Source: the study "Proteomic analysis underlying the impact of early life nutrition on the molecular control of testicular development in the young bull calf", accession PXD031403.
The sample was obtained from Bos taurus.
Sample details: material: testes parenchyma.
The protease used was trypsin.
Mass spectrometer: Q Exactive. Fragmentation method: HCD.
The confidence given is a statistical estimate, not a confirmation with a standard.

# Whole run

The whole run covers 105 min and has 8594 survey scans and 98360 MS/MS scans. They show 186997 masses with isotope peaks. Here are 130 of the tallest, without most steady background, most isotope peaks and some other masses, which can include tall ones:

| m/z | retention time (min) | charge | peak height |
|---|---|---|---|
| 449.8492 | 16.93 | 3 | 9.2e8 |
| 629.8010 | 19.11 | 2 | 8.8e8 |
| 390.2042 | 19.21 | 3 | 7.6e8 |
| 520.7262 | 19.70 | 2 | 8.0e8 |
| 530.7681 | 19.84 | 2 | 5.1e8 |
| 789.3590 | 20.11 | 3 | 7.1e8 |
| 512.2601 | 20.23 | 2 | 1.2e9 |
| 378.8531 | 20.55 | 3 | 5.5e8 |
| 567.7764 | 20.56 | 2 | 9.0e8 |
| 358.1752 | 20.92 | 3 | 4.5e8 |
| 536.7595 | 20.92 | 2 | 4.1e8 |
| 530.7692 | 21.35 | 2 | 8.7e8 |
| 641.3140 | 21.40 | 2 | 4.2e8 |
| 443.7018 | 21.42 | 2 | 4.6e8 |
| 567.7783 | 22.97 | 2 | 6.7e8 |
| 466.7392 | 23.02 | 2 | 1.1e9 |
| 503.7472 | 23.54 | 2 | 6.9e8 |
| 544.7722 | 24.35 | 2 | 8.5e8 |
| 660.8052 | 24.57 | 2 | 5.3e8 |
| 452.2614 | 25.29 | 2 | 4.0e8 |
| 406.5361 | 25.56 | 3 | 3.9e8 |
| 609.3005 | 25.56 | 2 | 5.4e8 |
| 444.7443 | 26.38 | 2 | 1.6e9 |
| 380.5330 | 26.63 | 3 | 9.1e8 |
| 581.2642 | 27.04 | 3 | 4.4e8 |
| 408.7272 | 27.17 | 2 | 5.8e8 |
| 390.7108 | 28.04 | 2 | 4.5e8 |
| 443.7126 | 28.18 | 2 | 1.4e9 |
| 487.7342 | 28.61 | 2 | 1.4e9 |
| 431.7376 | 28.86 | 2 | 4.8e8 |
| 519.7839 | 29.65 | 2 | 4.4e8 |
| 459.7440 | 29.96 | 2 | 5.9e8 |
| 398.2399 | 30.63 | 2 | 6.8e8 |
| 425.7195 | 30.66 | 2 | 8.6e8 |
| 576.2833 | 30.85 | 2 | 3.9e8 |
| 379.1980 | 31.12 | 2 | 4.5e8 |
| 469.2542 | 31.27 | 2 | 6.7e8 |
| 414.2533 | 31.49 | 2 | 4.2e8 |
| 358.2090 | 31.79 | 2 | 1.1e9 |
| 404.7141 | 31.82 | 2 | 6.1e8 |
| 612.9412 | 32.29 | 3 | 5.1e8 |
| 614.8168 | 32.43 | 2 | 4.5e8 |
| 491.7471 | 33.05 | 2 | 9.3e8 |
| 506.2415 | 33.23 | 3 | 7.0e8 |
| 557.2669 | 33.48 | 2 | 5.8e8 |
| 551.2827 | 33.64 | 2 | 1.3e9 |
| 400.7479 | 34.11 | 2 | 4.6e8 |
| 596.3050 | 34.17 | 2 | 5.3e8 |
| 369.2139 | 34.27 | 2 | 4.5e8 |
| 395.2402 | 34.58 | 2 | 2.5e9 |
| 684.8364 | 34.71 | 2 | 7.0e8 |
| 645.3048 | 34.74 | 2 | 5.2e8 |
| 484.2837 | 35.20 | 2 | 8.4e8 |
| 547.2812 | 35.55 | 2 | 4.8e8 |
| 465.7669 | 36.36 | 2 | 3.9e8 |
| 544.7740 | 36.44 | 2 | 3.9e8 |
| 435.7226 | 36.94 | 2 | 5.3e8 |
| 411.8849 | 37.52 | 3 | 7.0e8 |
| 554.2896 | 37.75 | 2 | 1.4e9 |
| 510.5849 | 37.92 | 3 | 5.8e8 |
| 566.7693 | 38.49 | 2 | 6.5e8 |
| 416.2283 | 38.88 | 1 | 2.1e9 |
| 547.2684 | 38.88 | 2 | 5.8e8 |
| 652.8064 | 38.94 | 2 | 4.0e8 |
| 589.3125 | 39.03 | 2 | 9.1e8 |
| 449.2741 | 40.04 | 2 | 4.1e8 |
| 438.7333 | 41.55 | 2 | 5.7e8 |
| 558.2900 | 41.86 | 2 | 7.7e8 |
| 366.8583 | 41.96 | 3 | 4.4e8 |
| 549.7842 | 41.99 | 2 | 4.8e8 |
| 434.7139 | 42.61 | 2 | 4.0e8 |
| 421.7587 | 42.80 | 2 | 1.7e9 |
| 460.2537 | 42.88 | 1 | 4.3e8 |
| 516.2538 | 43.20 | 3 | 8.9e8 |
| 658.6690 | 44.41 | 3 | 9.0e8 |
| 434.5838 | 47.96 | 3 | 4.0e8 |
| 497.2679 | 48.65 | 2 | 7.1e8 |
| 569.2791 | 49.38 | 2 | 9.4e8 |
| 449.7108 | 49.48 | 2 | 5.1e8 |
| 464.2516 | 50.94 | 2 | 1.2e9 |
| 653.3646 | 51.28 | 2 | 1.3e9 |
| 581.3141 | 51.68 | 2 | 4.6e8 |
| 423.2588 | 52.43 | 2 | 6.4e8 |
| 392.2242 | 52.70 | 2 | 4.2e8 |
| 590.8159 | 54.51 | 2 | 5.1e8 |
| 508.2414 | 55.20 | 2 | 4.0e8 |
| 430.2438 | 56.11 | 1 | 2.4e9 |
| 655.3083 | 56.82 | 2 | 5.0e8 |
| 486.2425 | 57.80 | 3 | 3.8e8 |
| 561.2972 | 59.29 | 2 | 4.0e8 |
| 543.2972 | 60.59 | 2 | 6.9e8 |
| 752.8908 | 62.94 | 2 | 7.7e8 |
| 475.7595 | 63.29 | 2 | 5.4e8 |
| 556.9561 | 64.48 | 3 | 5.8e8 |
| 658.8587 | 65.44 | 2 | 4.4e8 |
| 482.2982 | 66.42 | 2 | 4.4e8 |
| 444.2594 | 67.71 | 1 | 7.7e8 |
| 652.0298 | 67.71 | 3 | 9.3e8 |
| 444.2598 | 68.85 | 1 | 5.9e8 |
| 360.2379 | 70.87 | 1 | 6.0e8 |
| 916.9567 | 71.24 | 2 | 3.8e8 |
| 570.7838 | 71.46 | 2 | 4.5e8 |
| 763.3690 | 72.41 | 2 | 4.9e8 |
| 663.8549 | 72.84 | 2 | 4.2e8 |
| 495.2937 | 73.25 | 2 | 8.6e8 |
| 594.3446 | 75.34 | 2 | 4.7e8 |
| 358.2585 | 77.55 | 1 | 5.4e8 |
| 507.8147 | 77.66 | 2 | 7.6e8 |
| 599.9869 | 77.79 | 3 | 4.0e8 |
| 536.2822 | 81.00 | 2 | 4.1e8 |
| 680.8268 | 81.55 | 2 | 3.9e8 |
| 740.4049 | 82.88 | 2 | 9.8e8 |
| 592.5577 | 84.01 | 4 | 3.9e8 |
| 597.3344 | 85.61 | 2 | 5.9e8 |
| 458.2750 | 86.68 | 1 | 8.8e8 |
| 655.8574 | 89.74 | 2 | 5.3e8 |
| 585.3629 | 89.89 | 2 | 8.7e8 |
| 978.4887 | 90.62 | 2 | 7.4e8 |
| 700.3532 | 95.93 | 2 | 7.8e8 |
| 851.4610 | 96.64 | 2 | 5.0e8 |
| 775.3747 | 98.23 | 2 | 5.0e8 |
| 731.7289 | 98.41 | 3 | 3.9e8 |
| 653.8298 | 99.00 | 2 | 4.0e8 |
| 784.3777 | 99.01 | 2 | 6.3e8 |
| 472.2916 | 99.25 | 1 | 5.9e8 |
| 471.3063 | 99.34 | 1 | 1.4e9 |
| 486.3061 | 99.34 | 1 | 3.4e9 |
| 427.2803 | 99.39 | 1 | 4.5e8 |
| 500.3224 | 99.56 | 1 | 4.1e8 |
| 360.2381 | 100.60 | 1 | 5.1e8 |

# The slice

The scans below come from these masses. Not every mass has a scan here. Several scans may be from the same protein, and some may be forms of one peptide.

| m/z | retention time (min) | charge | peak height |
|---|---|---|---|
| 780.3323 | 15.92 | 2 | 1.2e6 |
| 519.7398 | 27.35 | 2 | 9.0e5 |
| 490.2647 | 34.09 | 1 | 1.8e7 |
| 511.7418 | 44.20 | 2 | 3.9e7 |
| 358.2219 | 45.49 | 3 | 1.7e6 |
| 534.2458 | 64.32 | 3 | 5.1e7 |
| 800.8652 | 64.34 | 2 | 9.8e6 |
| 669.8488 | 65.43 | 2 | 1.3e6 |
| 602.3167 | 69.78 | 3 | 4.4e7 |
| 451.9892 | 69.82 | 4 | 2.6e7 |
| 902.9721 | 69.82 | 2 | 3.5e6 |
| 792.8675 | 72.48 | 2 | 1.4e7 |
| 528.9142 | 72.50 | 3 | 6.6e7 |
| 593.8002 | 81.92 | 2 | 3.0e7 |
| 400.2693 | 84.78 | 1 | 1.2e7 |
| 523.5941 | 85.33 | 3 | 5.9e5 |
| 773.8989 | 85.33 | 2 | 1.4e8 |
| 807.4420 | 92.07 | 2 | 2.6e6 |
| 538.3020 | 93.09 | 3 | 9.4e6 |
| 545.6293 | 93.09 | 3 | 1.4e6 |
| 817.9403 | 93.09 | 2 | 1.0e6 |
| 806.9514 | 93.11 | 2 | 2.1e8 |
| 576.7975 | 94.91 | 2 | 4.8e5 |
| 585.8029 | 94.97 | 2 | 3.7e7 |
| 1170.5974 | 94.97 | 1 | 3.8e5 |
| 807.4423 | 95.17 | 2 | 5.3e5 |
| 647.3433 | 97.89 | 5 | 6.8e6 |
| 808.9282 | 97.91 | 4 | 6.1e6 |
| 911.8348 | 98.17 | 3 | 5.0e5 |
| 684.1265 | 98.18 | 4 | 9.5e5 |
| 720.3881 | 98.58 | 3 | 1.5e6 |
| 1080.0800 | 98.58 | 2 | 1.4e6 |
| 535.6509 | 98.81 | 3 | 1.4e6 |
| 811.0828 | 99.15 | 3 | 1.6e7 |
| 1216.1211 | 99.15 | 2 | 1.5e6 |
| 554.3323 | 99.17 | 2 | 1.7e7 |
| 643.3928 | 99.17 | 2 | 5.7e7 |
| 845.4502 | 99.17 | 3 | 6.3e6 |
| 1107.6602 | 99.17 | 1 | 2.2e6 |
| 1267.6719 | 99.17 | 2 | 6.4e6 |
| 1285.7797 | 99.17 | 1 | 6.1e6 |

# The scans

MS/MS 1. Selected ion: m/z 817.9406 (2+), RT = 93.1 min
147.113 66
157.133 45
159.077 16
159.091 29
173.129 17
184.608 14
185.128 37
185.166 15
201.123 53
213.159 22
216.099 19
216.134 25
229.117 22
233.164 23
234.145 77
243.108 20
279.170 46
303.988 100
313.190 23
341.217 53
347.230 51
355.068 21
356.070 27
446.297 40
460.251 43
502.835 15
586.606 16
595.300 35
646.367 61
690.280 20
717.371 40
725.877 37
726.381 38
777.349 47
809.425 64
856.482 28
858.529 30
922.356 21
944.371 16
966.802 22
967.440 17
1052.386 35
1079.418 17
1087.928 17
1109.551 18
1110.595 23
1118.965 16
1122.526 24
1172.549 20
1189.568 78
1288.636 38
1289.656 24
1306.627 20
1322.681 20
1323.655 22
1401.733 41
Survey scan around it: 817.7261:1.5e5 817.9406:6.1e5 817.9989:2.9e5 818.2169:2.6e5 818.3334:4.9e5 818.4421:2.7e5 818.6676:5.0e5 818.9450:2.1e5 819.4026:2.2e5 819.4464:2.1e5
Annotated peaks:
mz,ion
234.145,y2+
147.113,y1+
809.425,precursor-NH3++
201.123,internal-LS
347.230,y3+
777.349,b7+
157.133,a2+
1401.733,b13+
446.297,y4+
717.371,y13-NH3++
726.381,y13++ M+1
725.877,y13++
185.128,b2+
858.529,y8+
216.134,y2-H2O+
313.190,b3+
213.159,internal-VL
229.117,internal-EV
1172.549,b11-NH3+
1322.681,y12+
243.108,internal-QN
173.129,internal-LS-CO
185.166,internal-VL-CO
Best hit: AIQNVNDGILEVLSK with a sodium ion in place of a proton (+21.982 Da) (unlocalised) (prob. 90%)
Source protein: Steroid 17-alpha-hydroxylase/17,20 lyase (CYP17A1, P05185)

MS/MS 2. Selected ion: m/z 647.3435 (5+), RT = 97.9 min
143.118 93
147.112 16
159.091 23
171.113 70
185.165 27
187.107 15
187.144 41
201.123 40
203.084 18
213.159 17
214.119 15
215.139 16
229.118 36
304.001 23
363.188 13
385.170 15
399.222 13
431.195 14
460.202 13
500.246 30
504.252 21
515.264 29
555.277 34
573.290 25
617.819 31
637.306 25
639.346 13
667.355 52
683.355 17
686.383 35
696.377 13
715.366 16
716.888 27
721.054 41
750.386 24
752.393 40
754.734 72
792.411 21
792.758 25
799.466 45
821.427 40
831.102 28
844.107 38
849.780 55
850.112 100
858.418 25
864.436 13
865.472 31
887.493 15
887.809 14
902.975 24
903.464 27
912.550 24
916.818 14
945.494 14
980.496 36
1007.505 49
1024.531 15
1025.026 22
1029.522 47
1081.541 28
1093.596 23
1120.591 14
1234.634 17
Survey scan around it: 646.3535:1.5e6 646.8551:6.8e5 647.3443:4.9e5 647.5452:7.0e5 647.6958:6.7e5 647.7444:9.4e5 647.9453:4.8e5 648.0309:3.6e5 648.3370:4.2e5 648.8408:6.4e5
Annotated peaks:
mz,ion
850.112,y23+++ M+1
143.118,a2+
754.734,y20+++
171.113,b2+
849.780,y23+++
667.355,y11++
1007.505,y8+
1029.522,b29+++
187.144,internal-LT-CO
721.054,y19+++
821.427,y7+
201.123,internal-SI
229.118,internal-ID
555.277,b6-H2O+
617.819,y10++
500.246,y4+
185.165,internal-VI-CO
716.888,y12++
858.418,b9+
637.306,y5+
573.290,b6+
902.975,y16++
750.386,y6+
159.091,imm W
1025.026,y18++ M+1
504.252,y8++
1234.634,y10+
683.355,y18+++
213.159,internal-VI
147.112,y1+
215.139,internal-LT
214.119,internal-VN
1024.531,y18++
945.494,y26+++
1120.591,y9+
363.188,y3+
399.222,b4+
Best hit: AVIDSSIGDLTIDKGTDVVVNLWALHHSEK (prob. 99%)
Source protein: Steroid 17-alpha-hydroxylase/17,20 lyase (CYP17A1, P05185)

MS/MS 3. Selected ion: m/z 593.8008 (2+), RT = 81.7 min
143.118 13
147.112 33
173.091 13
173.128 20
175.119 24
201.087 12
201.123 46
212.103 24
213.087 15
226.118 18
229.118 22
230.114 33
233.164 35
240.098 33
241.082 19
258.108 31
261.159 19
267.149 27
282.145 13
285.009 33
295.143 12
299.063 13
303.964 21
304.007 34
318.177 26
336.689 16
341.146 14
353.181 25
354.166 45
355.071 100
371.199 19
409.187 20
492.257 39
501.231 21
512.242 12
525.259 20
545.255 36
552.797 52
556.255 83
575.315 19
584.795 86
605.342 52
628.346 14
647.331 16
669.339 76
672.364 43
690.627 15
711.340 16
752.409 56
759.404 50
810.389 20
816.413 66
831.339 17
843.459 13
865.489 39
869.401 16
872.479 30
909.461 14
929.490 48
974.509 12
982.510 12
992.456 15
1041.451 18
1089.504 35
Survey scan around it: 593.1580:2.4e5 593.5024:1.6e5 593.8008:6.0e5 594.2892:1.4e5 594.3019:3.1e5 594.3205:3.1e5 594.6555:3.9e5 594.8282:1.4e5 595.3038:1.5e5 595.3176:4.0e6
Annotated peaks:
mz,ion
584.795,precursor-H2O++
556.255,y4+
669.339,y5+
816.413,y6+
752.409,y6-CH4SO+
605.342,y5-CH4SO+
929.490,y7+
354.166,b3-NH3+
492.257,y4-CH4SO+
865.489,y7-CH4SO+
240.098,b2-H2O+
230.114,a2+
258.108,b2+
353.181,b3-H2O+
175.119,y1+
501.231,b4-NH3+
409.187,y3+
371.199,b3+
241.082,b2-NH3+
Best hit: QELFLFM(+15.99)SR (prob. 99%)
Source protein: Steroid 17-alpha-hydroxylase/17,20 lyase (CYP17A1, P05185)

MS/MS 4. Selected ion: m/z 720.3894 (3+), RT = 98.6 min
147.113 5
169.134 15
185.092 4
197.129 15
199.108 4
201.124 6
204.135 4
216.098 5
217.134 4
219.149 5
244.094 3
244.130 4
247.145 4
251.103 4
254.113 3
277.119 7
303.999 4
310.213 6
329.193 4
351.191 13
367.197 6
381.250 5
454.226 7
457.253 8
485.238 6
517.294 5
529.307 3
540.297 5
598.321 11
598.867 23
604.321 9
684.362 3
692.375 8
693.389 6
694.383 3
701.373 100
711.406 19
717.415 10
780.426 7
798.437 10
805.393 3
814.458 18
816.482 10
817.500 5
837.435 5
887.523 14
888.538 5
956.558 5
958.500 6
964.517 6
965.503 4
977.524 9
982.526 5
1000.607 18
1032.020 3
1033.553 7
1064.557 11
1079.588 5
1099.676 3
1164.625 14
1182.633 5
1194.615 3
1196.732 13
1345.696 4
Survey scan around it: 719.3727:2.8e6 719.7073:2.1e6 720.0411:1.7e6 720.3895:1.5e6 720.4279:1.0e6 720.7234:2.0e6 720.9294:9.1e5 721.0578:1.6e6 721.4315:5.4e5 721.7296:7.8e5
Annotated peaks:
mz,ion
701.373,y7+
711.406,b7+
814.458,y8+
1164.625,b12-H2O+
351.191,y7++
1064.557,y10+
598.321,b6+
798.437,b8+
604.321,y6+
977.524,y9+
457.253,y5+
780.426,b8-H2O+
964.517,b10-H2O+
485.238,b5+
693.389,b7-H2O+
201.124,internal-IS
1182.633,b12+
982.526,b10+
329.193,y3+
251.103,internal-SY
965.503,b10-NH3+
199.108,b2+
1345.696,b13+
185.092,internal-SP
694.383,b7-NH3+
Best hit: PTGTQLISPSLSYLPFGAGPR (prob. 99%)
Source protein: Steroid 17-alpha-hydroxylase/17,20 lyase (CYP17A1, P05185)

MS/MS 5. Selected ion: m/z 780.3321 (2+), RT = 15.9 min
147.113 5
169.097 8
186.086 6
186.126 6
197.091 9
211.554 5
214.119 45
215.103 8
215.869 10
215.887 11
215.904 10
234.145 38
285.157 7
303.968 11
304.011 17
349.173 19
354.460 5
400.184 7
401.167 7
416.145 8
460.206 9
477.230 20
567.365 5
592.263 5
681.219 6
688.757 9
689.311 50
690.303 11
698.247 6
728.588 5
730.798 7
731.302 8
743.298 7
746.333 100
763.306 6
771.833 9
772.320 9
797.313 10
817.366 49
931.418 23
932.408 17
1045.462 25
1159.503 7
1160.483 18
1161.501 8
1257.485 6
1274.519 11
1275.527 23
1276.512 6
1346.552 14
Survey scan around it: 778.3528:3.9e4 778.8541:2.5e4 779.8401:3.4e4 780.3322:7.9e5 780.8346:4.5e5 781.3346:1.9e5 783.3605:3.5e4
Annotated peaks:
mz,ion
746.333,y7+
689.311,y6+
817.366,y8+
214.119,b2+
234.145,y2+
1045.462,y10+
931.418,y9+
1275.527,y12+
477.230,y4+
349.173,y3+
1160.483,y11+
1346.552,y13+
797.313,b8-NH3+
197.091,b2-NH3+
460.206,y4-NH3+
731.302,y14++ M+1
416.145,internal-NADN(+0.98)
285.157,b3+
730.798,y14++
743.298,b7+
400.184,b4+
186.126,a2+
186.086,internal-NA
592.263,y5+
147.113,y1+
Best hit: VNADN(+0.98)NNAGPDQDSK (prob. 95%)
Source protein: Steroid 17-alpha-hydroxylase/17,20 lyase (CYP17A1, P05185)

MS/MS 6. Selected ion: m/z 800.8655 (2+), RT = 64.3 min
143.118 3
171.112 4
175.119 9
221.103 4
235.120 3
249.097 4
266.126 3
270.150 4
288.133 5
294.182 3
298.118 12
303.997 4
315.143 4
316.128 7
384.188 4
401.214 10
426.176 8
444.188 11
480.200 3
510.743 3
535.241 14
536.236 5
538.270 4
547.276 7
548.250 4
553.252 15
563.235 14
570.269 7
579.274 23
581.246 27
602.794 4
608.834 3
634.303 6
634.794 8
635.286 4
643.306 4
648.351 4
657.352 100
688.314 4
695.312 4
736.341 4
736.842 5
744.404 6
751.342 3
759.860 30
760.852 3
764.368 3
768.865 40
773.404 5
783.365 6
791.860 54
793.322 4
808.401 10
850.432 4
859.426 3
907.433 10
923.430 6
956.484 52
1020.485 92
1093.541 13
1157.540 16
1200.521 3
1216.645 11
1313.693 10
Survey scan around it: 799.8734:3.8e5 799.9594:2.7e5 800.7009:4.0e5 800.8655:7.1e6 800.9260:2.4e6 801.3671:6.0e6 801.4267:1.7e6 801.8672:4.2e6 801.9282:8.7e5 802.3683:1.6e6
Annotated peaks:
mz,ion
1020.485,y8+
791.860,precursor-H2O++
956.484,y8-CH4SO+
768.865,precursor-CH4SO++
581.246,b4+
579.274,y9++
1157.540,y9+
553.252,a4+
563.235,b4-H2O+
1093.541,y9-CH4SO+
298.118,b2-H2O+
444.188,b3+
401.214,y3+
808.401,y6+
175.119,y1+
426.176,b3-H2O+
634.794,y10-NH3++
316.128,b2+
570.269,y9-H2O++
547.276,y9-CH4SO++
744.404,y6-CH4SO+
923.430,y7+
634.303,y10-H2O++
288.133,a2+
736.842,y11++ M+1
695.312,y5+
548.250,y4+
315.143,internal-WQ
736.341,y11++
384.188,y3-NH3+
793.322,b6+
643.306,y10++
859.426,y7-CH4SO+
235.120,internal-HP
266.126,internal-QH
510.743,y8++
1200.521,b9+
Best hit: EWQHPDLFM(+15.99)PER (prob. 99%)
Source protein: Steroid 17-alpha-hydroxylase/17,20 lyase (CYP17A1, P05185)

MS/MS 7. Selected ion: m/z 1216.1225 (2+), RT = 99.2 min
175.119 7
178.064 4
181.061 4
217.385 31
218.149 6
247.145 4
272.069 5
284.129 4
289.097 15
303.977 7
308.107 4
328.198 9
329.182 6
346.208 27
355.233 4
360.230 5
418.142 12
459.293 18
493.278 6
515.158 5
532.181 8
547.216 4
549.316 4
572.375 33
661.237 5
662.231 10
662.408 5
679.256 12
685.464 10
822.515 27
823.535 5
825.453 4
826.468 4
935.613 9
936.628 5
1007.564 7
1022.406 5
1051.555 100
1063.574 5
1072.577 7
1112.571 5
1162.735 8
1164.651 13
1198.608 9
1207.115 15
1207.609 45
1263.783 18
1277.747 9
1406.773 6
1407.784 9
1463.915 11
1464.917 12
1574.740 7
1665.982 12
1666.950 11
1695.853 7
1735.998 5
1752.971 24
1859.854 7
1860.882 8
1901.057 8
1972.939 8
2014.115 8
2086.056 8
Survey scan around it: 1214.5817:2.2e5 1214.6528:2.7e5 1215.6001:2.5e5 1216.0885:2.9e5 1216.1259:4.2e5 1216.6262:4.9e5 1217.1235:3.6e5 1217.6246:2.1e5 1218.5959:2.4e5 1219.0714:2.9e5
Annotated peaks:
mz,ion
1207.609,precursor-NH3++
572.375,y5+
346.208,y3+
822.515,y7+
1752.971,y16+
1263.783,y11+
459.293,y4+
1207.115,precursor-H2O++
289.097,b2+
679.256,b5+
1665.982,y15+
1464.917,y13+ M+1
418.142,b3+
1463.915,y13+
685.464,y6+
662.231,b5-NH3+
328.198,y3-H2O+
935.613,y8+
1162.735,y10+
532.181,b4+
2086.056,b18+
1972.939,b17+
2014.115,y18+
1859.854,b16+
1007.564,y18++
329.182,y3-NH3+
218.149,y2+
1063.574,y19-NH3++
515.158,b4-NH3+
661.237,b5-H2O+
272.069,b2-NH3+
355.233,internal-LIQ
Best hit: C(+57.02)QENFSSDSITNLLHILIQAK (prob. 99%)
Source protein: Steroid 17-alpha-hydroxylase/17,20 lyase (CYP17A1, P05185)

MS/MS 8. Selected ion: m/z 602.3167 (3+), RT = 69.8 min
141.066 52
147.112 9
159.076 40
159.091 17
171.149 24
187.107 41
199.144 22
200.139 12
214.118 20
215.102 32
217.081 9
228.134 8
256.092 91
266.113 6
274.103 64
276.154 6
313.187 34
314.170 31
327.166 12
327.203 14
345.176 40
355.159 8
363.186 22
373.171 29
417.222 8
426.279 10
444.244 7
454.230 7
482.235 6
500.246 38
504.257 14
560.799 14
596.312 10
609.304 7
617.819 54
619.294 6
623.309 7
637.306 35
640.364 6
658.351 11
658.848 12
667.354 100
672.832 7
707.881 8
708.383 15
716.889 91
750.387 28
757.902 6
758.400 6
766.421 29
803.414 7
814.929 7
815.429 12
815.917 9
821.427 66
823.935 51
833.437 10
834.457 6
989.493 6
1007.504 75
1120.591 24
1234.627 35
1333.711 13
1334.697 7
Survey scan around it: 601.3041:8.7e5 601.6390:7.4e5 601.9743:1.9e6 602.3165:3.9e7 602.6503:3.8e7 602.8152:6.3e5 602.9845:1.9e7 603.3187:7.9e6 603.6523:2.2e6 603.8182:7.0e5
Compared with scan 2, this peptide measures about 1427.75 Da lighter. Recurring here: that scan's y7+, y8+, y8++, y9+, y10+, y10++, y11++ and y12++.
Annotated peaks:
mz,ion
667.354,y11++
716.889,y12++
256.092,b3-H2O+
1007.504,y8+
821.427,y7+
274.103,b3+
617.819,y10++
141.066,b2-H2O+
823.935,y14++
187.107,internal-DV-CO
345.176,y3-H2O+
159.076,b2+
500.246,y4+
637.306,y5+
1234.627,y10+
313.187,internal-VVN
215.102,internal-DV
314.170,internal-DVV
373.171,b4+
766.421,y13++
750.387,y6+
1120.591,y9+
171.149,internal-VV-CO
363.186,y3+
199.144,internal-VV
214.118,internal-VN
159.091,imm W
560.799,y9++
504.257,y8++
327.203,internal-VNL
1333.711,y11+
658.848,y11-NH3++
815.429,y14-NH3++
200.139,internal-NL-CO
658.351,y11-H2O++
596.312,precursor-H2O+++
147.112,y1+
217.081,internal-TD
707.881,y12-H2O++
355.159,b4-H2O+
228.134,internal-NL
609.304,y10-NH3++
803.414,y7-H2O+
454.230,b5-H2O+
814.929,y14-H2O++
758.400,y13-NH3++ M+1
619.294,y5-H2O+
757.902,y13-NH3++
482.235,y4-H2O+
989.493,y8-H2O+
276.154,y2+
Best hit: GTDVVVNLWALHHSEK (prob. 99%)
Source protein: Steroid 17-alpha-hydroxylase/17,20 lyase (CYP17A1, P05185)

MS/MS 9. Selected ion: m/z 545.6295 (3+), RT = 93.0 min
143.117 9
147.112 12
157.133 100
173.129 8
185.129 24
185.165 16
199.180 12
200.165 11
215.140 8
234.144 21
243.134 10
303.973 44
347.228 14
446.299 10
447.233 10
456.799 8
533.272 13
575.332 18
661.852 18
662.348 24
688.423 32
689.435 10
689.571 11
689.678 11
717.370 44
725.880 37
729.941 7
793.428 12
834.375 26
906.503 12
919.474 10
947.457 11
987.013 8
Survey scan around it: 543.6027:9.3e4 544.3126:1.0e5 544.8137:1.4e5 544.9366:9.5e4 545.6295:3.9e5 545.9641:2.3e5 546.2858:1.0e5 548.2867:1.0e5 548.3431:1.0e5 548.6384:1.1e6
The same neutral mass as scan 1, at another charge and at about the same time. Shared peaks include scan 1's b2+, y1+, y2+, y3+, y4+ and y13++.
Annotated peaks:
mz,ion
157.133,a2+
717.370,y13-NH3++
725.880,y13++
688.423,y6+
834.375,b8+
662.348,y12++ M+1
185.129,b2+
234.144,y2+
661.852,y12++
575.332,y5+
347.228,y3+
147.112,y1+
947.457,b9+
446.299,y4+
243.134,internal-LE
215.140,y4-NH3++
Best hit: AIQNVNDGILEVLSK plus a sodium ion in place of a proton (+21.982 Da), site not determined (prob. 90%)
Source protein: Steroid 17-alpha-hydroxylase/17,20 lyase (CYP17A1, P05185)

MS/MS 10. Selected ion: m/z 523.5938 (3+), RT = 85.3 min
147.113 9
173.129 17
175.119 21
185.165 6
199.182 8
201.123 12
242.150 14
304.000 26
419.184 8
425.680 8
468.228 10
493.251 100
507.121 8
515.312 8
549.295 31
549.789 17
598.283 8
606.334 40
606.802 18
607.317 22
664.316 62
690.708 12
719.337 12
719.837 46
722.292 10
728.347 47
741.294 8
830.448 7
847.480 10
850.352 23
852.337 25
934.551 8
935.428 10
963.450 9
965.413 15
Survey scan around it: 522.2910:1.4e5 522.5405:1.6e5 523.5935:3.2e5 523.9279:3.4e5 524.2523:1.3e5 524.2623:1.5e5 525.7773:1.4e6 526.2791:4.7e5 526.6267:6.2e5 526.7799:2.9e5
Annotated peaks:
mz,ion
493.251,y4+
664.316,y11++
728.347,y12++
719.837,y12-NH3++
606.334,y5+
549.295,y9++
850.352,b7+
175.119,y1+
606.802,y10++
242.150,b2+
719.337,y12-H2O++
722.292,b6+
847.480,y7+
963.450,b8+
598.283,y10-NH3++
830.448,y7-NH3+
Best hit: IQDDIDQIIGFNR with a sodium ion in place of a proton (+21.982 Da); the site is not settled (prob. 90%)
Source protein: Steroid 17-alpha-hydroxylase/17,20 lyase (CYP17A1, P05185)

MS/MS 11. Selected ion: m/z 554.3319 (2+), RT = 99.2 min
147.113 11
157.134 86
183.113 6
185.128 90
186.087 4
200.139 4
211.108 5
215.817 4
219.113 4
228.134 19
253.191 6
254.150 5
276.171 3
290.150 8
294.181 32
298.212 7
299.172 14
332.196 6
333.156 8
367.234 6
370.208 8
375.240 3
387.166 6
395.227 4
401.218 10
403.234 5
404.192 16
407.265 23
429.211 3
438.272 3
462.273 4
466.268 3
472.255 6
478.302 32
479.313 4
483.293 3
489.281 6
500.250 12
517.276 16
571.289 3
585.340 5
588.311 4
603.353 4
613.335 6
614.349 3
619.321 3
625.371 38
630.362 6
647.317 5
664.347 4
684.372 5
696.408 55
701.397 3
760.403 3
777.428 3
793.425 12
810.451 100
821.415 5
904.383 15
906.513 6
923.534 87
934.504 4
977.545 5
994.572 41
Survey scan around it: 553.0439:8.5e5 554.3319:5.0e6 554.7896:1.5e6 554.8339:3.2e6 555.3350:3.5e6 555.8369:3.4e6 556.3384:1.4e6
Annotated peaks:
mz,ion
810.451,y7+
185.128,b2+
923.534,y8+
157.134,a2+
696.408,y6+
994.572,y9+
625.371,y5+
294.181,y2+
478.302,y4+
407.265,y3+
228.134,internal-LN
404.192,internal-NAFA
299.172,internal-ALN
793.425,y7-NH3+
147.113,y1+
333.156,internal-NAF
370.208,internal-ALNA
290.150,internal-AFA
298.212,b3+
613.335,b6-NH3+
906.513,y8-NH3+
332.196,internal-FAL
630.362,b6+
489.281,y9-NH3++
403.234,internal-AFAL
977.545,y9-NH3+
684.372,b7-NH3+
200.139,internal-LN-CO
219.113,internal-AF
462.273,y8++
395.227,b4-NH3+
186.087,internal-NA
276.171,y2-H2O+
701.397,b7+
483.293,b5+
466.268,b5-NH3+
Best hit: LALNAFALFK (prob. 99%)
Source protein: Steroid 17-alpha-hydroxylase/17,20 lyase (CYP17A1, P05185)

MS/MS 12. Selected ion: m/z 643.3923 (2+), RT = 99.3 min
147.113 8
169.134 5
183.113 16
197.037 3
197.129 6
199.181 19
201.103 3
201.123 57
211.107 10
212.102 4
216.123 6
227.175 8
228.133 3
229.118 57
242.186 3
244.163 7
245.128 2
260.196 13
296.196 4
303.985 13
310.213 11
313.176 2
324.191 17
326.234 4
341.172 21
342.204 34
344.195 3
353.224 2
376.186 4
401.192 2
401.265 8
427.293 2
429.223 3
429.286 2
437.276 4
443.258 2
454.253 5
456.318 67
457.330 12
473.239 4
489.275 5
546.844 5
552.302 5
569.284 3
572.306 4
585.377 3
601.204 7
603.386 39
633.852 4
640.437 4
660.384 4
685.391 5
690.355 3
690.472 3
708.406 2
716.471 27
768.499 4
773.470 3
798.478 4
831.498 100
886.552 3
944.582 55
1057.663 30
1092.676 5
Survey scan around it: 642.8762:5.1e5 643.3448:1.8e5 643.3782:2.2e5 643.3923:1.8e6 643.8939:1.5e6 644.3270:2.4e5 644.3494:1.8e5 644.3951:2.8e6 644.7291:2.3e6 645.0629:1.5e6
Annotated peaks:
mz,ion
831.498,y7+
456.318,y4+
229.118,b2+
201.123,a2+
944.582,y8+
603.386,y5+
342.204,b3+
1057.663,y9+
716.471,y6+
199.181,internal-LL-CO
324.191,b3-H2O+
260.196,y2+
310.213,internal-PVL
211.107,b2-H2O+
147.113,y1+
227.175,internal-LL
197.129,internal-PV
552.302,b5-H2O+
489.275,internal-LDIF
169.134,internal-PV-CO
376.186,internal-DIF
437.276,b4-H2O+
473.239,internal-DIFP
344.195,internal-FPV
242.186,y2-H2O+
245.128,internal-FP
Best hit: EVLLDIFPVLK (prob. 99%)
Source protein: Steroid 17-alpha-hydroxylase/17,20 lyase (CYP17A1, P05185)

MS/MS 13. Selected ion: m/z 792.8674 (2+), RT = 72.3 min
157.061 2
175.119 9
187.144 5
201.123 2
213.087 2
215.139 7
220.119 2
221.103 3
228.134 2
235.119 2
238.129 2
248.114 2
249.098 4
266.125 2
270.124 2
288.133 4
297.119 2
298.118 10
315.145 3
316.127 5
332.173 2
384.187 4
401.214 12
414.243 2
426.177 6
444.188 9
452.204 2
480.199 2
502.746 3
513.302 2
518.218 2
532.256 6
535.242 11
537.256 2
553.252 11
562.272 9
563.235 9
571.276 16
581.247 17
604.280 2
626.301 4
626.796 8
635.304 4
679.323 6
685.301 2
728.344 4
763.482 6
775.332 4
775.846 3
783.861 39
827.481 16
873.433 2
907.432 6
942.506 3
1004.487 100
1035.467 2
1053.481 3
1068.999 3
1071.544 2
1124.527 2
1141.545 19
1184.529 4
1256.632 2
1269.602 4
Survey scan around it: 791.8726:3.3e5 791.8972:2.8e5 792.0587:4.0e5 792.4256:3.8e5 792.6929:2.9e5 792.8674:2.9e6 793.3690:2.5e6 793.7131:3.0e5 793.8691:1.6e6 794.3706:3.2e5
Against scan 6, the neutral mass is about 16.00 Da lighter. Recurring here: that scan's b2+, b3+, b4+, y1+ and y3+. Shifted by that mass, divided by the ion's charge: that scan's y4+ to 532.256, y5+ to 679.323, y7+ to 907.432, y8+ to 1004.487, y8++ to 502.746.
Annotated peaks:
mz,ion
1004.487,y8+
783.861,precursor-H2O++
1141.545,y9+
581.247,b4+
571.276,y9++
401.214,y3+
553.252,a4+
298.118,b2-H2O+
562.272,y9-H2O++
175.119,y1+
444.188,b3+
563.235,b4-H2O+
626.796,y10-NH3++
532.256,y4+
907.432,y7+
426.177,b3-H2O+
679.323,y5+
316.127,b2+
626.301,y10-H2O++
288.133,a2+
728.344,y11++
384.187,y3-NH3+
1269.602,y10+
635.304,y10++
315.145,internal-WQ
502.746,y8++
1053.481,b8+
1035.467,b8-H2O+
235.119,internal-HP
1124.527,y9-NH3+
266.125,internal-QH
452.204,internal-WQH
238.129,internal-QH-CO
604.280,internal-PDLFM
213.087,internal-PD
Best hit: EWQHPDLFMPER (prob. 99%)
Source protein: Steroid 17-alpha-hydroxylase/17,20 lyase (CYP17A1, P05185)
Further peaks fit a co-eluting peptide: TLINAEDPPM(+15.99)IVVR (2+), giving b2+ 215.139, b5+ 513.302, y7+ 827.481, y8+ 942.506, y9+ 1071.544, y11+ 1256.632

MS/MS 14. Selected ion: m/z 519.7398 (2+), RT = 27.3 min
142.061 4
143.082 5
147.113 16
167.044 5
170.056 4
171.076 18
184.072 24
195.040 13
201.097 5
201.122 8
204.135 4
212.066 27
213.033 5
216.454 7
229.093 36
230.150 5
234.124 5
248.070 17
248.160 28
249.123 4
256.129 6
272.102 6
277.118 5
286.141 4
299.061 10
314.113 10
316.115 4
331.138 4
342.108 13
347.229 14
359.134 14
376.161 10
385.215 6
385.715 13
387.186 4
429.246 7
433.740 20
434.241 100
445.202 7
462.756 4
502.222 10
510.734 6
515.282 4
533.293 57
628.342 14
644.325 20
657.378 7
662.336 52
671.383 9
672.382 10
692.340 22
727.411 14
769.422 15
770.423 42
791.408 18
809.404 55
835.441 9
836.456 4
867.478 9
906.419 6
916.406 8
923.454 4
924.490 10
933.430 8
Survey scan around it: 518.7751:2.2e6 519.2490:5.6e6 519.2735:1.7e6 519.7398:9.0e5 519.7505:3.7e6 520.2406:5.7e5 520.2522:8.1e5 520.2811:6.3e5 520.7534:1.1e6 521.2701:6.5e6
Annotated peaks:
mz,ion
692.340,y6+
791.408,y7+
248.070,b2+
628.342,y6-CH4SO+
727.411,y7-CH4SO+
933.430,y8-H2O+
510.734,precursor-H2O++
Best hit: SC(+57.02)VGEM(+15.99)LAR (prob. 90%)
Source protein: Steroid 17-alpha-hydroxylase/17,20 lyase (CYP17A1, P05185)

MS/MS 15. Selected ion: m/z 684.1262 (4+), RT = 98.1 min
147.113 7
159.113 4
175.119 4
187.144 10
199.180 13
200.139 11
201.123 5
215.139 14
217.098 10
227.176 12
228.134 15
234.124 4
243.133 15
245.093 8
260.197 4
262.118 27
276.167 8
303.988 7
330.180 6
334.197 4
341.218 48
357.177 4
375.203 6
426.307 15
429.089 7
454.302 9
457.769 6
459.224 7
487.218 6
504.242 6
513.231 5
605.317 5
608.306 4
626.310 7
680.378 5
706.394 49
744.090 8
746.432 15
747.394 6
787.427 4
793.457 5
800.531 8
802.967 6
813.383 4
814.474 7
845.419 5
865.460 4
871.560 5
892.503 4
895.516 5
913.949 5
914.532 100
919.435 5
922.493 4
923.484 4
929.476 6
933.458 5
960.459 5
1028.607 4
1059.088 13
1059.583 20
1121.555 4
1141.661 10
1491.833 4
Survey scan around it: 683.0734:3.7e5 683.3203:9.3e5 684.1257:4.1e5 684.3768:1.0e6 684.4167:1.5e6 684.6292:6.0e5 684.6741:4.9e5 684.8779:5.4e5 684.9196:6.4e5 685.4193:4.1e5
Annotated peaks:
mz,ion
706.394,y20+++
341.218,internal-VLQ
262.118,b2+
1059.583,y20++ M+1
746.432,y14++
1059.088,y20++
454.302,internal-LVLQ
245.093,b2-NH3+
744.090,y21+++
800.531,y7+
147.113,y1+
626.310,internal-PDDGKL
487.218,b4-NH3+
802.967,y15++
375.203,b3+
504.242,b4+
895.516,y17++
513.231,internal-PDDGK
871.560,y8+
1491.833,y14+
357.177,internal-NLE
260.197,y2+
234.124,a2+
Best hit: FNLEIPDDGKLPSLEGHASLVLQIK (prob. 90%)
Source protein: Steroid 17-alpha-hydroxylase/17,20 lyase (CYP17A1, P05185)

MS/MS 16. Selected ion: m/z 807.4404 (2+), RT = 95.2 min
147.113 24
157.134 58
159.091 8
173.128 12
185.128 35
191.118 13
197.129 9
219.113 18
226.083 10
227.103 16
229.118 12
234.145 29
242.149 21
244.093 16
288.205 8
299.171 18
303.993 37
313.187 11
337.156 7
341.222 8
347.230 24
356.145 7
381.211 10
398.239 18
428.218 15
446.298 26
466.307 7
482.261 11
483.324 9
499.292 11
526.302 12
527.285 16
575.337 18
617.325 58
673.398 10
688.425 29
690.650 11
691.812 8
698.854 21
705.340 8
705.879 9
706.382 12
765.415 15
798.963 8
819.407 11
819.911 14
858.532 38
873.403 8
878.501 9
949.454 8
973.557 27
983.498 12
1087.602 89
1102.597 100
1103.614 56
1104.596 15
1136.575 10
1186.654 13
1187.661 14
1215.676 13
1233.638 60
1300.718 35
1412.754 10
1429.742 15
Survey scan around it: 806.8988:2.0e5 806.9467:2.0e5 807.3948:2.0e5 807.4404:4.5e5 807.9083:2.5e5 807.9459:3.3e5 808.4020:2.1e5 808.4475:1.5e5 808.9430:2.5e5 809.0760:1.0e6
Against scan 1, this peptide measures about 21.00 Da lighter. Recurring here: that scan's b2+, b3+, y1+, y2+, y3+, y4+ and y8+.
Annotated peaks:
mz,ion
1087.602,y10+
157.134,a2+
858.532,y8+
185.128,b2+
234.145,y2+
688.425,y6+
973.557,y9+
446.298,y4+
147.113,y1+
347.230,y3+
575.337,y5+
527.285,b5+
428.218,b4+
1429.742,y13+
706.382,y13-H2O++
313.187,b3+
Best hit: AIQN(+0.98)VNDGILEVLSK (prob. 65%); AIQ(+0.98)NVNDGILEVLSK (prob. 35%)
The fragments leave the site open.
Source protein: Steroid 17-alpha-hydroxylase/17,20 lyase (CYP17A1, P05185)

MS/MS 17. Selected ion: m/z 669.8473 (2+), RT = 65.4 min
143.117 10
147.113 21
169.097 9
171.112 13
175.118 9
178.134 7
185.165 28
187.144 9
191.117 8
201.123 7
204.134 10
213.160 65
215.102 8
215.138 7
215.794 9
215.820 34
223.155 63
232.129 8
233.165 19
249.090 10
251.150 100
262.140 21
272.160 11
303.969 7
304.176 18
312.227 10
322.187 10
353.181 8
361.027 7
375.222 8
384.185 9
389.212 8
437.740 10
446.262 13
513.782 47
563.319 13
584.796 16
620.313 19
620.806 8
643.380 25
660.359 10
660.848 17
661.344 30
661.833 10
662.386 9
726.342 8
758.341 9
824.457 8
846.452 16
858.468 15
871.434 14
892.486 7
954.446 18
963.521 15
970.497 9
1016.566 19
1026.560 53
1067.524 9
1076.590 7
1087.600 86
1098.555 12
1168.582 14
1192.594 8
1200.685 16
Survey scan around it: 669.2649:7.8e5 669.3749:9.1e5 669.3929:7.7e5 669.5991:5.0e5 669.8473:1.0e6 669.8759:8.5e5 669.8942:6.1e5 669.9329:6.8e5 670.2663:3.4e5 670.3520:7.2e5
Annotated peaks:
mz,ion
661.344,precursor-NH3++
147.113,y1+
620.313,y11++
954.446,y8+
660.848,precursor-H2O++
584.796,y10++
1168.582,y10+
171.112,b2+
272.160,b3+
143.117,a2+
1067.524,y9+
389.212,y3+
1192.594,b11+
726.342,y6+
Best hit: VATLDILSDNQK and a sodium ion in place of a proton (+21.982 Da), position not fixed by the fragments (prob. 90%)
Source protein: Steroid 17-alpha-hydroxylase/17,20 lyase (CYP17A1, P05185)

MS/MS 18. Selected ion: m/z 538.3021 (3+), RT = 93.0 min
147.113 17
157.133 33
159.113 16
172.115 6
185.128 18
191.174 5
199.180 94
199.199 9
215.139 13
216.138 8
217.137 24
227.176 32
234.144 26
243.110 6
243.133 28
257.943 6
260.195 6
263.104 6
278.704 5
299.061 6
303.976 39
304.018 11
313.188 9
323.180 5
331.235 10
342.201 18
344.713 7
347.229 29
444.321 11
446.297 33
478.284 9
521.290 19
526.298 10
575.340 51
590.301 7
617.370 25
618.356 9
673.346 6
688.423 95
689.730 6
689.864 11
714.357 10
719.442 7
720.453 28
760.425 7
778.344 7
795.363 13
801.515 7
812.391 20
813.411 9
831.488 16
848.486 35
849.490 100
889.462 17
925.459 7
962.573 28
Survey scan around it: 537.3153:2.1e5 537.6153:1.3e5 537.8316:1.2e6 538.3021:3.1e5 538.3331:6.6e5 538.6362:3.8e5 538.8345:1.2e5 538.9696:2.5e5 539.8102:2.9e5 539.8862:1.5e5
Compared with scan 1, this peptide measures about 21.98 Da lighter. Shared peaks include scan 1's b2+, b3+, y1+, y2+, y3+ and y4+.
Annotated peaks:
mz,ion
688.423,y6+
575.340,y5+
157.133,a2+
446.297,y4+
347.229,y3+
234.144,y2+
812.391,b8+
342.201,internal-LEV
185.128,b2+
147.113,y1+
795.363,b8-NH3+
215.139,y4-NH3++
526.298,b5+
313.188,b3+
344.713,y6++
801.515,y7+
Best hit: AIQNVNDGILEVLSK (prob. 99%)
Source protein: Steroid 17-alpha-hydroxylase/17,20 lyase (CYP17A1, P05185)
Further peaks fit a co-eluting peptide: LLEFQLALK (2+), giving b2+ 227.176, y2+ 260.195, y3+ 331.235, y4+ 444.321, y6+ 719.442, y7+ 848.486

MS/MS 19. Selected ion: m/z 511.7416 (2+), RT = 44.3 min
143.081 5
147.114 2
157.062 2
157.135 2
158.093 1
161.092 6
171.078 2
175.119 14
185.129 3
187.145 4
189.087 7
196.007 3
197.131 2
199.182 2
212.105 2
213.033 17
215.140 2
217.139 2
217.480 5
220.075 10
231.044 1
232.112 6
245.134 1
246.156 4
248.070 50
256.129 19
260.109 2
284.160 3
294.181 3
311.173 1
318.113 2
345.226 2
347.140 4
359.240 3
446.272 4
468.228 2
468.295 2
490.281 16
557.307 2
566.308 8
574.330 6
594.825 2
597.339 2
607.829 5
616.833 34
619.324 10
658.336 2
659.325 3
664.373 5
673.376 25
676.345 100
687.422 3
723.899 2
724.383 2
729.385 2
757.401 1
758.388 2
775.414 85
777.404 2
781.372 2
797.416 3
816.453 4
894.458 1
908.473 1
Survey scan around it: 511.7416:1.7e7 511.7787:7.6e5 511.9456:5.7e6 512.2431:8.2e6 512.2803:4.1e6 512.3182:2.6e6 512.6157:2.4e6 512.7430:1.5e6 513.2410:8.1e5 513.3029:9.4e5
Relative to scan 14, this peptide measures about 16.00 Da lighter. Recurring here: that scan's b2+. Shifted by that mass: scan 14's y6+ to 676.345, y7+ to 775.414.
Annotated peaks:
mz,ion
676.345,y6+
775.414,y7+
248.070,b2+
490.281,y4+
175.119,y1+
220.075,a2+
619.324,y5+
232.112,internal-C(+57.02)V-CO
246.156,y2+
347.140,b3+
359.240,y3+
185.129,internal-LA
318.113,internal-GEM
260.109,internal-C(+57.02)V
157.135,internal-LA-CO
758.388,y7-NH3+
217.139,internal-ML-CO
658.336,y6-H2O+
468.228,y8++
757.401,y7-H2O+
245.134,internal-ML
158.093,y1-NH3+
Best hit: SC(+57.02)VGEMLAR (prob. 99%)
Source protein: Steroid 17-alpha-hydroxylase/17,20 lyase (CYP17A1, P05185)

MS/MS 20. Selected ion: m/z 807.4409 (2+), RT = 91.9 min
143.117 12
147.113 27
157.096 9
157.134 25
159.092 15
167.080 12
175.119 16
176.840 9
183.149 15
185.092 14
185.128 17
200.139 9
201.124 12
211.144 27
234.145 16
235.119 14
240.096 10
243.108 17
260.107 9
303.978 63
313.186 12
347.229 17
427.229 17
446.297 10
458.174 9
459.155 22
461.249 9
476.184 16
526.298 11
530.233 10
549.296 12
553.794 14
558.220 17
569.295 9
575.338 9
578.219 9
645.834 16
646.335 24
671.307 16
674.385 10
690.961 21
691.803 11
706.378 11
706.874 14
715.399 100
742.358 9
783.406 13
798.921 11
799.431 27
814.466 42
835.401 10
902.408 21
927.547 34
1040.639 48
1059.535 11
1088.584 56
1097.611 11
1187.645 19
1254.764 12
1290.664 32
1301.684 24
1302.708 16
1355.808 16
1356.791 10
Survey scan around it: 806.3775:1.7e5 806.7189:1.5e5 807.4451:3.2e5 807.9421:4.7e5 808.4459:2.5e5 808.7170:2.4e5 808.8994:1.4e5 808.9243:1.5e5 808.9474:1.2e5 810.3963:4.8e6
Against scan 18, the neutral mass is about 0.98 Da heavier. The peaks in common include that scan's b2+, b3+, b5+, y1+, y2+, y3+, y4+ and y5+.
Annotated peaks:
mz,ion
1088.584,y10+
147.113,y1+
157.134,a2+
1301.684,y12+
1187.645,y11+
185.128,b2+
427.229,b4+
347.229,y3+
234.145,y2+
706.874,y13-H2O++ M+1
313.186,b3+
526.298,b5+
706.378,y13-H2O++
798.921,precursor-NH3++
446.297,y4+
575.338,y5+
Best hit: AIQNVN(+0.98)DGILEVLSK (prob. 90%)
Source protein: Steroid 17-alpha-hydroxylase/17,20 lyase (CYP17A1, P05185)

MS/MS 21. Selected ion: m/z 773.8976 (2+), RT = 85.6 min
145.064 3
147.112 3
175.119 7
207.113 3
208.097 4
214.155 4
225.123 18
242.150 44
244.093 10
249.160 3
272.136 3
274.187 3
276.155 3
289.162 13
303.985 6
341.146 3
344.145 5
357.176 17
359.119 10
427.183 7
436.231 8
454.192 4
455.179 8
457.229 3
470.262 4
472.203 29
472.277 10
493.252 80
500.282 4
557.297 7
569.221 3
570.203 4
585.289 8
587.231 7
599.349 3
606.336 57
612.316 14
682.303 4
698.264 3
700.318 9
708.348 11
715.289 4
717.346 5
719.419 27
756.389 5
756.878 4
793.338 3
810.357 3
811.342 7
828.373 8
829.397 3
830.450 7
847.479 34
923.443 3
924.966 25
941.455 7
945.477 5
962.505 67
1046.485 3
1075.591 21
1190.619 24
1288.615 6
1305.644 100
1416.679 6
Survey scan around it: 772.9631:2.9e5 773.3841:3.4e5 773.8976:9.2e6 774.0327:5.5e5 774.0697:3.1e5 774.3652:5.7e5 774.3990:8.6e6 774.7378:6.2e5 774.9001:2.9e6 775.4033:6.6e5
Against scan 10, this peptide measures about 21.98 Da lighter. Shared peaks include scan 10's b2+, y1+, y4+, y5+ and y7+. Shifted by that mass: scan 10's b6+ to 700.318, b7+ to 828.373, b8+ to 941.455.
Annotated peaks:
mz,ion
1305.644,y11+
493.252,y4+
962.505,y8+
606.336,y5+
242.150,b2+
847.479,y7+
472.203,b4+
719.419,y6+
1190.619,y10+
1075.591,y9+
225.123,b2-NH3+
357.176,b3+
289.162,y2+
708.348,y12-H2O++
244.093,internal-QD
359.119,internal-QDD
700.318,b6+
436.231,y3+
455.179,b4-NH3+
585.289,b5+
828.373,b7+
175.119,y1+
811.342,b7-NH3+
830.450,y7-NH3+
941.455,b8+
1416.679,y12-NH3+
1288.615,y11-NH3+
344.145,internal-DDI
945.477,y8-NH3+
214.155,a2+
454.192,b4-H2O+
682.303,b6-H2O+
470.262,internal-IDQI
923.443,b8-H2O+
272.136,y2-NH3+
810.357,b7-H2O+
Best hit: IQDDIDQIIGFNR (prob. 99%)
Source protein: Steroid 17-alpha-hydroxylase/17,20 lyase (CYP17A1, P05185)

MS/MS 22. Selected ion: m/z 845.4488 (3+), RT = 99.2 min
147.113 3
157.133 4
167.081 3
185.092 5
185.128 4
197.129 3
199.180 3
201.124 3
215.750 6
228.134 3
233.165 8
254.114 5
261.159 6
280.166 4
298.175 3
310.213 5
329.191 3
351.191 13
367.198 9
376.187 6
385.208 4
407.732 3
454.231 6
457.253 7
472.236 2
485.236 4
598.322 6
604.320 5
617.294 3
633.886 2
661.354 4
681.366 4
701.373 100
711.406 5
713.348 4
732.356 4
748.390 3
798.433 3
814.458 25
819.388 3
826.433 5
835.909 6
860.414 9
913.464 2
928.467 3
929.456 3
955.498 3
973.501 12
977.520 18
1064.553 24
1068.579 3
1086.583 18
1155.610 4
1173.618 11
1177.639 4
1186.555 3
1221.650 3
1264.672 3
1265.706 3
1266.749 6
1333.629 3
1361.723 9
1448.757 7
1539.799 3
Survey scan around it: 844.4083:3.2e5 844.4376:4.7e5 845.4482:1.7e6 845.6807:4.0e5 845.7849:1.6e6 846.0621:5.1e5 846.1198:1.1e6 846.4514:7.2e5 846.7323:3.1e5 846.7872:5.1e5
Against scan 4, the neutral mass is about 375.18 Da heavier. Shared peaks include scan 4's y3+, y5+, y6+, y7+, y7++, y8+, y9+ and y10+. Shifted by that mass: that scan's b5+ to 860.414 (b8+ here), b6+ to 973.501 (b9+ here), b7+ to 1086.583 (b10+ here), b8+ to 1173.618 (b11+ here).
Annotated peaks:
mz,ion
701.373,y7+
814.458,y8+
1064.553,y10+
1086.583,b10+
977.520,y9+
351.191,y7++
973.501,b9+
1173.618,b11+
1361.723,y13+
860.414,b8+
233.165,a2+
457.253,y5+
1448.757,y14+
376.187,b3+
261.159,b2+
598.322,internal-PTGTQL
604.320,y6+
185.092,internal-SP
1155.610,b11-H2O+
385.208,internal-ISPS
1177.639,y11+
732.356,b7+
681.366,y13++
485.236,internal-PTGTQ
661.354,internal-PSLSYL
280.166,internal-ISP-H2O
1539.799,b15-H2O+
1264.672,y12+
407.732,y8++
201.124,internal-IS
955.498,b9-H2O+
329.191,y3+
1068.579,b10-H2O+
298.175,internal-ISP
167.081,internal-SP-H2O
Best hit: FLDPTGTQLISPSLSYLPFGAGPR (prob. 99%)
Source protein: Steroid 17-alpha-hydroxylase/17,20 lyase (CYP17A1, P05185)

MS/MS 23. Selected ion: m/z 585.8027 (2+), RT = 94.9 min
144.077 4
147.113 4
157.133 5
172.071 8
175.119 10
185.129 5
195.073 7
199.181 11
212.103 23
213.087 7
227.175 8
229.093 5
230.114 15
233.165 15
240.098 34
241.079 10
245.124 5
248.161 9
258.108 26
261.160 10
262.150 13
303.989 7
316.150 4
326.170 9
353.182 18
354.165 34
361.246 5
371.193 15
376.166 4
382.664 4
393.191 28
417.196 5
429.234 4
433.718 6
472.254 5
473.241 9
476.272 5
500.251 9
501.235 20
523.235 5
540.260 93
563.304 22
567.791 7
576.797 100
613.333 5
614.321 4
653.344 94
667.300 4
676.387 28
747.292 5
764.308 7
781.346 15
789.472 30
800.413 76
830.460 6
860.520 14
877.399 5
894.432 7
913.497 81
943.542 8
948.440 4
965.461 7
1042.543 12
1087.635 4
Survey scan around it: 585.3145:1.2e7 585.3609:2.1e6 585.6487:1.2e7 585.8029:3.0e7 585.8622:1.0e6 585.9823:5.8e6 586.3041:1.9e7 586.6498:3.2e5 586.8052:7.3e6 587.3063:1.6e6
Compared with scan 3, the neutral mass is about 16.00 Da lighter. Recurring here: that scan's b2+, b3+ and y1+. Shifted by that mass: that scan's y3+ to 393.191, y4+ to 540.260, y5+ to 653.344, y6+ to 800.413, y7+ to 913.497.
Annotated peaks:
mz,ion
576.797,precursor-H2O++
653.344,y5+
540.260,y4+
913.497,y7+
800.413,y6+
240.098,b2-H2O+
354.165,b3-NH3+
393.191,y3+
258.108,b2+
501.235,b4-NH3+
353.182,b3-H2O+
230.114,a2+
233.165,internal-LF-CO
371.193,b3+
262.150,y2+
1042.543,y8+
175.119,y1+
241.079,b2-NH3+
261.160,internal-LF
500.251,b4-H2O+
245.124,y2-NH3+
613.333,b5-H2O+
523.235,y4-NH3+
376.166,y3-NH3+
614.321,b5-NH3+
Best hit: QELFLFMSR (prob. 99%)
Source protein: Steroid 17-alpha-hydroxylase/17,20 lyase (CYP17A1, P05185)
Further peaks fit a co-eluting peptide: NGGLGHMNIALLSDLTK (3+), giving y1+ 147.113, b2+ 172.071, b3+ 229.093, y2+ 248.161, y3+ 361.246, y4+ 476.272, y5+ 563.304, b7+ 667.300, y6+ 676.387, b8+ 781.346, y7+ 789.472, b10+ 965.461, y10+ 1087.635

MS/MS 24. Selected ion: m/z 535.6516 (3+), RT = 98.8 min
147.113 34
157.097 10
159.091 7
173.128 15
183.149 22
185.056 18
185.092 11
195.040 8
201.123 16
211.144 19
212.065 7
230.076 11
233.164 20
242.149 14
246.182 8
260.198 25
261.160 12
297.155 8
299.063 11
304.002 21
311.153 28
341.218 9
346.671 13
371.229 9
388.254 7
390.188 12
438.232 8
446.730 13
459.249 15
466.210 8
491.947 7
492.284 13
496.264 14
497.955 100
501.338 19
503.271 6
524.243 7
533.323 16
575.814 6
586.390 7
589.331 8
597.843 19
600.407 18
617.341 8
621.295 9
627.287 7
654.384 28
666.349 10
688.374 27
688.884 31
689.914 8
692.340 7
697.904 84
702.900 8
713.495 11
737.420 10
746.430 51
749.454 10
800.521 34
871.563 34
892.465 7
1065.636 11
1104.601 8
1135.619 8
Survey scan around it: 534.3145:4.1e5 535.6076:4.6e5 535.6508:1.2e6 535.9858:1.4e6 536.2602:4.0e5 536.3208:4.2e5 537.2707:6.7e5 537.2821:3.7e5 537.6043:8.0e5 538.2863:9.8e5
Compared with scan 15, this peptide measures about 1128.54 Da lighter. The peaks in common include scan 15's y1+, y2+, y7+, y8+ and y14++.
Annotated peaks:
mz,ion
497.955,y14+++
697.904,y13++
746.430,y14++
871.563,y8+
800.521,y7+
147.113,y1+
654.384,y12++
260.198,y2+
183.149,a2+
211.144,b2+
501.338,y4+
597.843,y11++
600.407,y5+
533.323,y10++
201.123,internal-SL
173.128,internal-SL-CO
242.149,internal-LQ
446.730,b9++
713.495,y6+
185.092,internal-PS
1065.636,y10+
157.097,internal-PS-CO
737.420,y14-H2O++
341.218,internal-VLQ
371.229,y3-NH3+
621.295,internal-PSLEGH
1104.601,b11+
589.331,y11-NH3++
388.254,y3+
503.271,b10++
Best hit: LPSLEGHASLVLQIK (prob. 99%)
Source protein: Steroid 17-alpha-hydroxylase/17,20 lyase (CYP17A1, P05185)

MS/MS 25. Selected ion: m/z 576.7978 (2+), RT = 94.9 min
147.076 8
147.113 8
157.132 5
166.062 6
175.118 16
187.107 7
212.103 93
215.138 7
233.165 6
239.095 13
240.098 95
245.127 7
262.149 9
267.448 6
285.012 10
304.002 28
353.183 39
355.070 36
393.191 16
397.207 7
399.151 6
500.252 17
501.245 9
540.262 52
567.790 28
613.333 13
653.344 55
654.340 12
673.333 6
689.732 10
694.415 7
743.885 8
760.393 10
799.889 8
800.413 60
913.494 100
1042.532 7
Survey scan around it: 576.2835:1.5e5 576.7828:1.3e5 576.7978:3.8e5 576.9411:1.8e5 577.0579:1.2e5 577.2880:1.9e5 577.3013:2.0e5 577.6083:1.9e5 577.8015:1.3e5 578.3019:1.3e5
Compared with scan 23, this peptide measures about 18.01 Da lighter. The peaks in common include scan 23's y1+, y2+, y3+, y4+, y5+, y6+ and y7+. Shifted by that mass: that scan's b2+ to 240.098, b3+ to 353.183.
Annotated peaks:
mz,ion
913.494,y7+
240.098,b2+
212.103,a2+
800.413,y6+
653.344,y5+
540.262,y4+
353.183,b3+
567.790,precursor-H2O++
500.252,b4+
175.118,y1+
393.191,y3+
613.333,b5+
760.393,b6+
262.149,y2+
245.127,y2-NH3+
Best hit: QE(-18.01)LFLFMSR (prob. 85%); another sequence or form (prob. 15%)
Source protein: Steroid 17-alpha-hydroxylase/17,20 lyase (CYP17A1, P05185)

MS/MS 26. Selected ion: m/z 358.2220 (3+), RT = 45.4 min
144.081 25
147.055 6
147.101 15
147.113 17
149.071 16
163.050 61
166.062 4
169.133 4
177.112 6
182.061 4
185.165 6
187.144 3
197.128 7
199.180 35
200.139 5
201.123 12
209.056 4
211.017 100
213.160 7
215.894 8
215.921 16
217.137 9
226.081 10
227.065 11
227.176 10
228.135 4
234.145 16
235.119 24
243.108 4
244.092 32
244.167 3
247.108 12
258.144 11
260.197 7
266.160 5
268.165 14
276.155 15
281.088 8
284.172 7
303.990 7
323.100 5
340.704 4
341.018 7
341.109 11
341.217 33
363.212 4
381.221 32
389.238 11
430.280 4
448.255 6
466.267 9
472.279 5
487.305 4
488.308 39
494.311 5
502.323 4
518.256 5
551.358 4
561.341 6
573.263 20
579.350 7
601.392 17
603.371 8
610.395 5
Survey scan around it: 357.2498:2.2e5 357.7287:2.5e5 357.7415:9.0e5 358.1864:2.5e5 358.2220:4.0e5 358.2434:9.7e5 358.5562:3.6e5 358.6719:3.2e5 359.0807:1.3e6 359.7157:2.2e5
Annotated peaks:
mz,ion
488.308,y9++
381.221,y3+
147.113,y1+
268.165,b3+
466.267,b5+
197.128,b2+
284.172,y2+
579.350,b6+
448.255,b5-H2O+
561.341,b6-H2O+
266.160,y2-H2O+
494.311,y4+
363.212,y3-H2O+
551.358,a6+
169.133,a2+
Best hit: PVAPTLIPHK (prob. 99%)
Source protein: Steroid 17-alpha-hydroxylase/17,20 lyase (CYP17A1, P05185)

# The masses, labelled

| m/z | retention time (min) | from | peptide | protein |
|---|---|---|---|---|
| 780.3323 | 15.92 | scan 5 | VNADN(+0.98)NNAGPDQDSK | CYP17A1 |
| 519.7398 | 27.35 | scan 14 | SC(+57.02)VGEM(+15.99)LAR | CYP17A1 |
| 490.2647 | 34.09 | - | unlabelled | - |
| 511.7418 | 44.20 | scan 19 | SC(+57.02)VGEMLAR | CYP17A1 |
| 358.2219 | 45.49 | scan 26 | PVAPTLIPHK | CYP17A1 |
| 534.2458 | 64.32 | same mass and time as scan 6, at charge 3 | EWQHPDLFM(+15.99)PER | CYP17A1 |
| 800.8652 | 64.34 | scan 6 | EWQHPDLFM(+15.99)PER | CYP17A1 |
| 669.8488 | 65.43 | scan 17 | VATLDILSDNQK, carrying a sodium ion in place of a proton (+21.982 Da) at an undetermined site | CYP17A1 |
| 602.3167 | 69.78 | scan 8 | GTDVVVNLWALHHSEK | CYP17A1 |
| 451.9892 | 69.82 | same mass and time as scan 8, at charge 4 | GTDVVVNLWALHHSEK | CYP17A1 |
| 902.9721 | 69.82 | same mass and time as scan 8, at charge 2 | GTDVVVNLWALHHSEK | CYP17A1 |
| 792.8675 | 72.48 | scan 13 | EWQHPDLFMPER | CYP17A1 |
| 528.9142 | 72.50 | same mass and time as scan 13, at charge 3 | EWQHPDLFMPER | CYP17A1 |
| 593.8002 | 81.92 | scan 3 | QELFLFM(+15.99)SR | CYP17A1 |
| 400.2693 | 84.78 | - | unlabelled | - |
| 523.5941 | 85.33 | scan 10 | IQDDIDQIIGFNR with a sodium ion in place of a proton (+21.982 Da) (unlocalised) | CYP17A1 |
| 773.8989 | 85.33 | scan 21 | IQDDIDQIIGFNR | CYP17A1 |
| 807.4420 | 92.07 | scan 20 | AIQNVN(+0.98)DGILEVLSK | CYP17A1 |
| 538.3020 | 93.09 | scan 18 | AIQNVNDGILEVLSK | CYP17A1 |
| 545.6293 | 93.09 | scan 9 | AIQNVNDGILEVLSK, carrying a sodium ion in place of a proton (+21.982 Da) at an undetermined site | CYP17A1 |
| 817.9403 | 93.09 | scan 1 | AIQNVNDGILEVLSK with a sodium ion in place of a proton (+21.982 Da); the site is not settled | CYP17A1 |
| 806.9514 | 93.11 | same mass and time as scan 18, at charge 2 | AIQNVNDGILEVLSK | CYP17A1 |
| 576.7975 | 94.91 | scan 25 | QE(-18.01)LFLFMSR | CYP17A1 |
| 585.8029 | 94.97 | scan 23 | QELFLFMSR | CYP17A1 |
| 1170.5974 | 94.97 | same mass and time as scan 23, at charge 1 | QELFLFMSR | CYP17A1 |
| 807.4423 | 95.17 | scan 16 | AIQN(+0.98)VNDGILEVLSK (site uncertain) | CYP17A1 |
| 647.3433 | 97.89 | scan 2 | AVIDSSIGDLTIDKGTDVVVNLWALHHSEK | CYP17A1 |
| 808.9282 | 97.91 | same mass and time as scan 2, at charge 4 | AVIDSSIGDLTIDKGTDVVVNLWALHHSEK | CYP17A1 |
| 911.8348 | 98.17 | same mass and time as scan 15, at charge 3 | FNLEIPDDGKLPSLEGHASLVLQIK | CYP17A1 |
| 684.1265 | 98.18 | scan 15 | FNLEIPDDGKLPSLEGHASLVLQIK | CYP17A1 |
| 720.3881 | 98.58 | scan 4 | PTGTQLISPSLSYLPFGAGPR | CYP17A1 |
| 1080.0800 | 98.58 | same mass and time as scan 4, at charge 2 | PTGTQLISPSLSYLPFGAGPR | CYP17A1 |
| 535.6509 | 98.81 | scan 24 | LPSLEGHASLVLQIK | CYP17A1 |
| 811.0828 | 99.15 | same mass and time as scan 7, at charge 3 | C(+57.02)QENFSSDSITNLLHILIQAK | CYP17A1 |
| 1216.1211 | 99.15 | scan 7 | C(+57.02)QENFSSDSITNLLHILIQAK | CYP17A1 |
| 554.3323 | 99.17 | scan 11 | LALNAFALFK | CYP17A1 |
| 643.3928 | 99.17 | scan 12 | EVLLDIFPVLK | CYP17A1 |
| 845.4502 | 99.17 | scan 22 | FLDPTGTQLISPSLSYLPFGAGPR | CYP17A1 |
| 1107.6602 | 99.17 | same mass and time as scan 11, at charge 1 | LALNAFALFK | CYP17A1 |
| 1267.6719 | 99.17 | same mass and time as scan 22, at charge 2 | FLDPTGTQLISPSLSYLPFGAGPR | CYP17A1 |
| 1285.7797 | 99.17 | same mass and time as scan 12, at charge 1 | EVLLDIFPVLK | CYP17A1 |

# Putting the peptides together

- Scans 1, 2, 3, 4, 5, 6, 7, 8, 9, 10, 11, 12, 13, 14, 15, 16, 17, 18, 19, 20, 21, 22, 23, 24, 25 and 26: 17 peptides of Steroid 17-alpha-hydroxylase/17,20 lyase (CYP17A1, P05185). These scans cover residues 99-110, 127-136, 197-222, 250-285, 328-340, 365-458 and 463-487 of its 509 residues.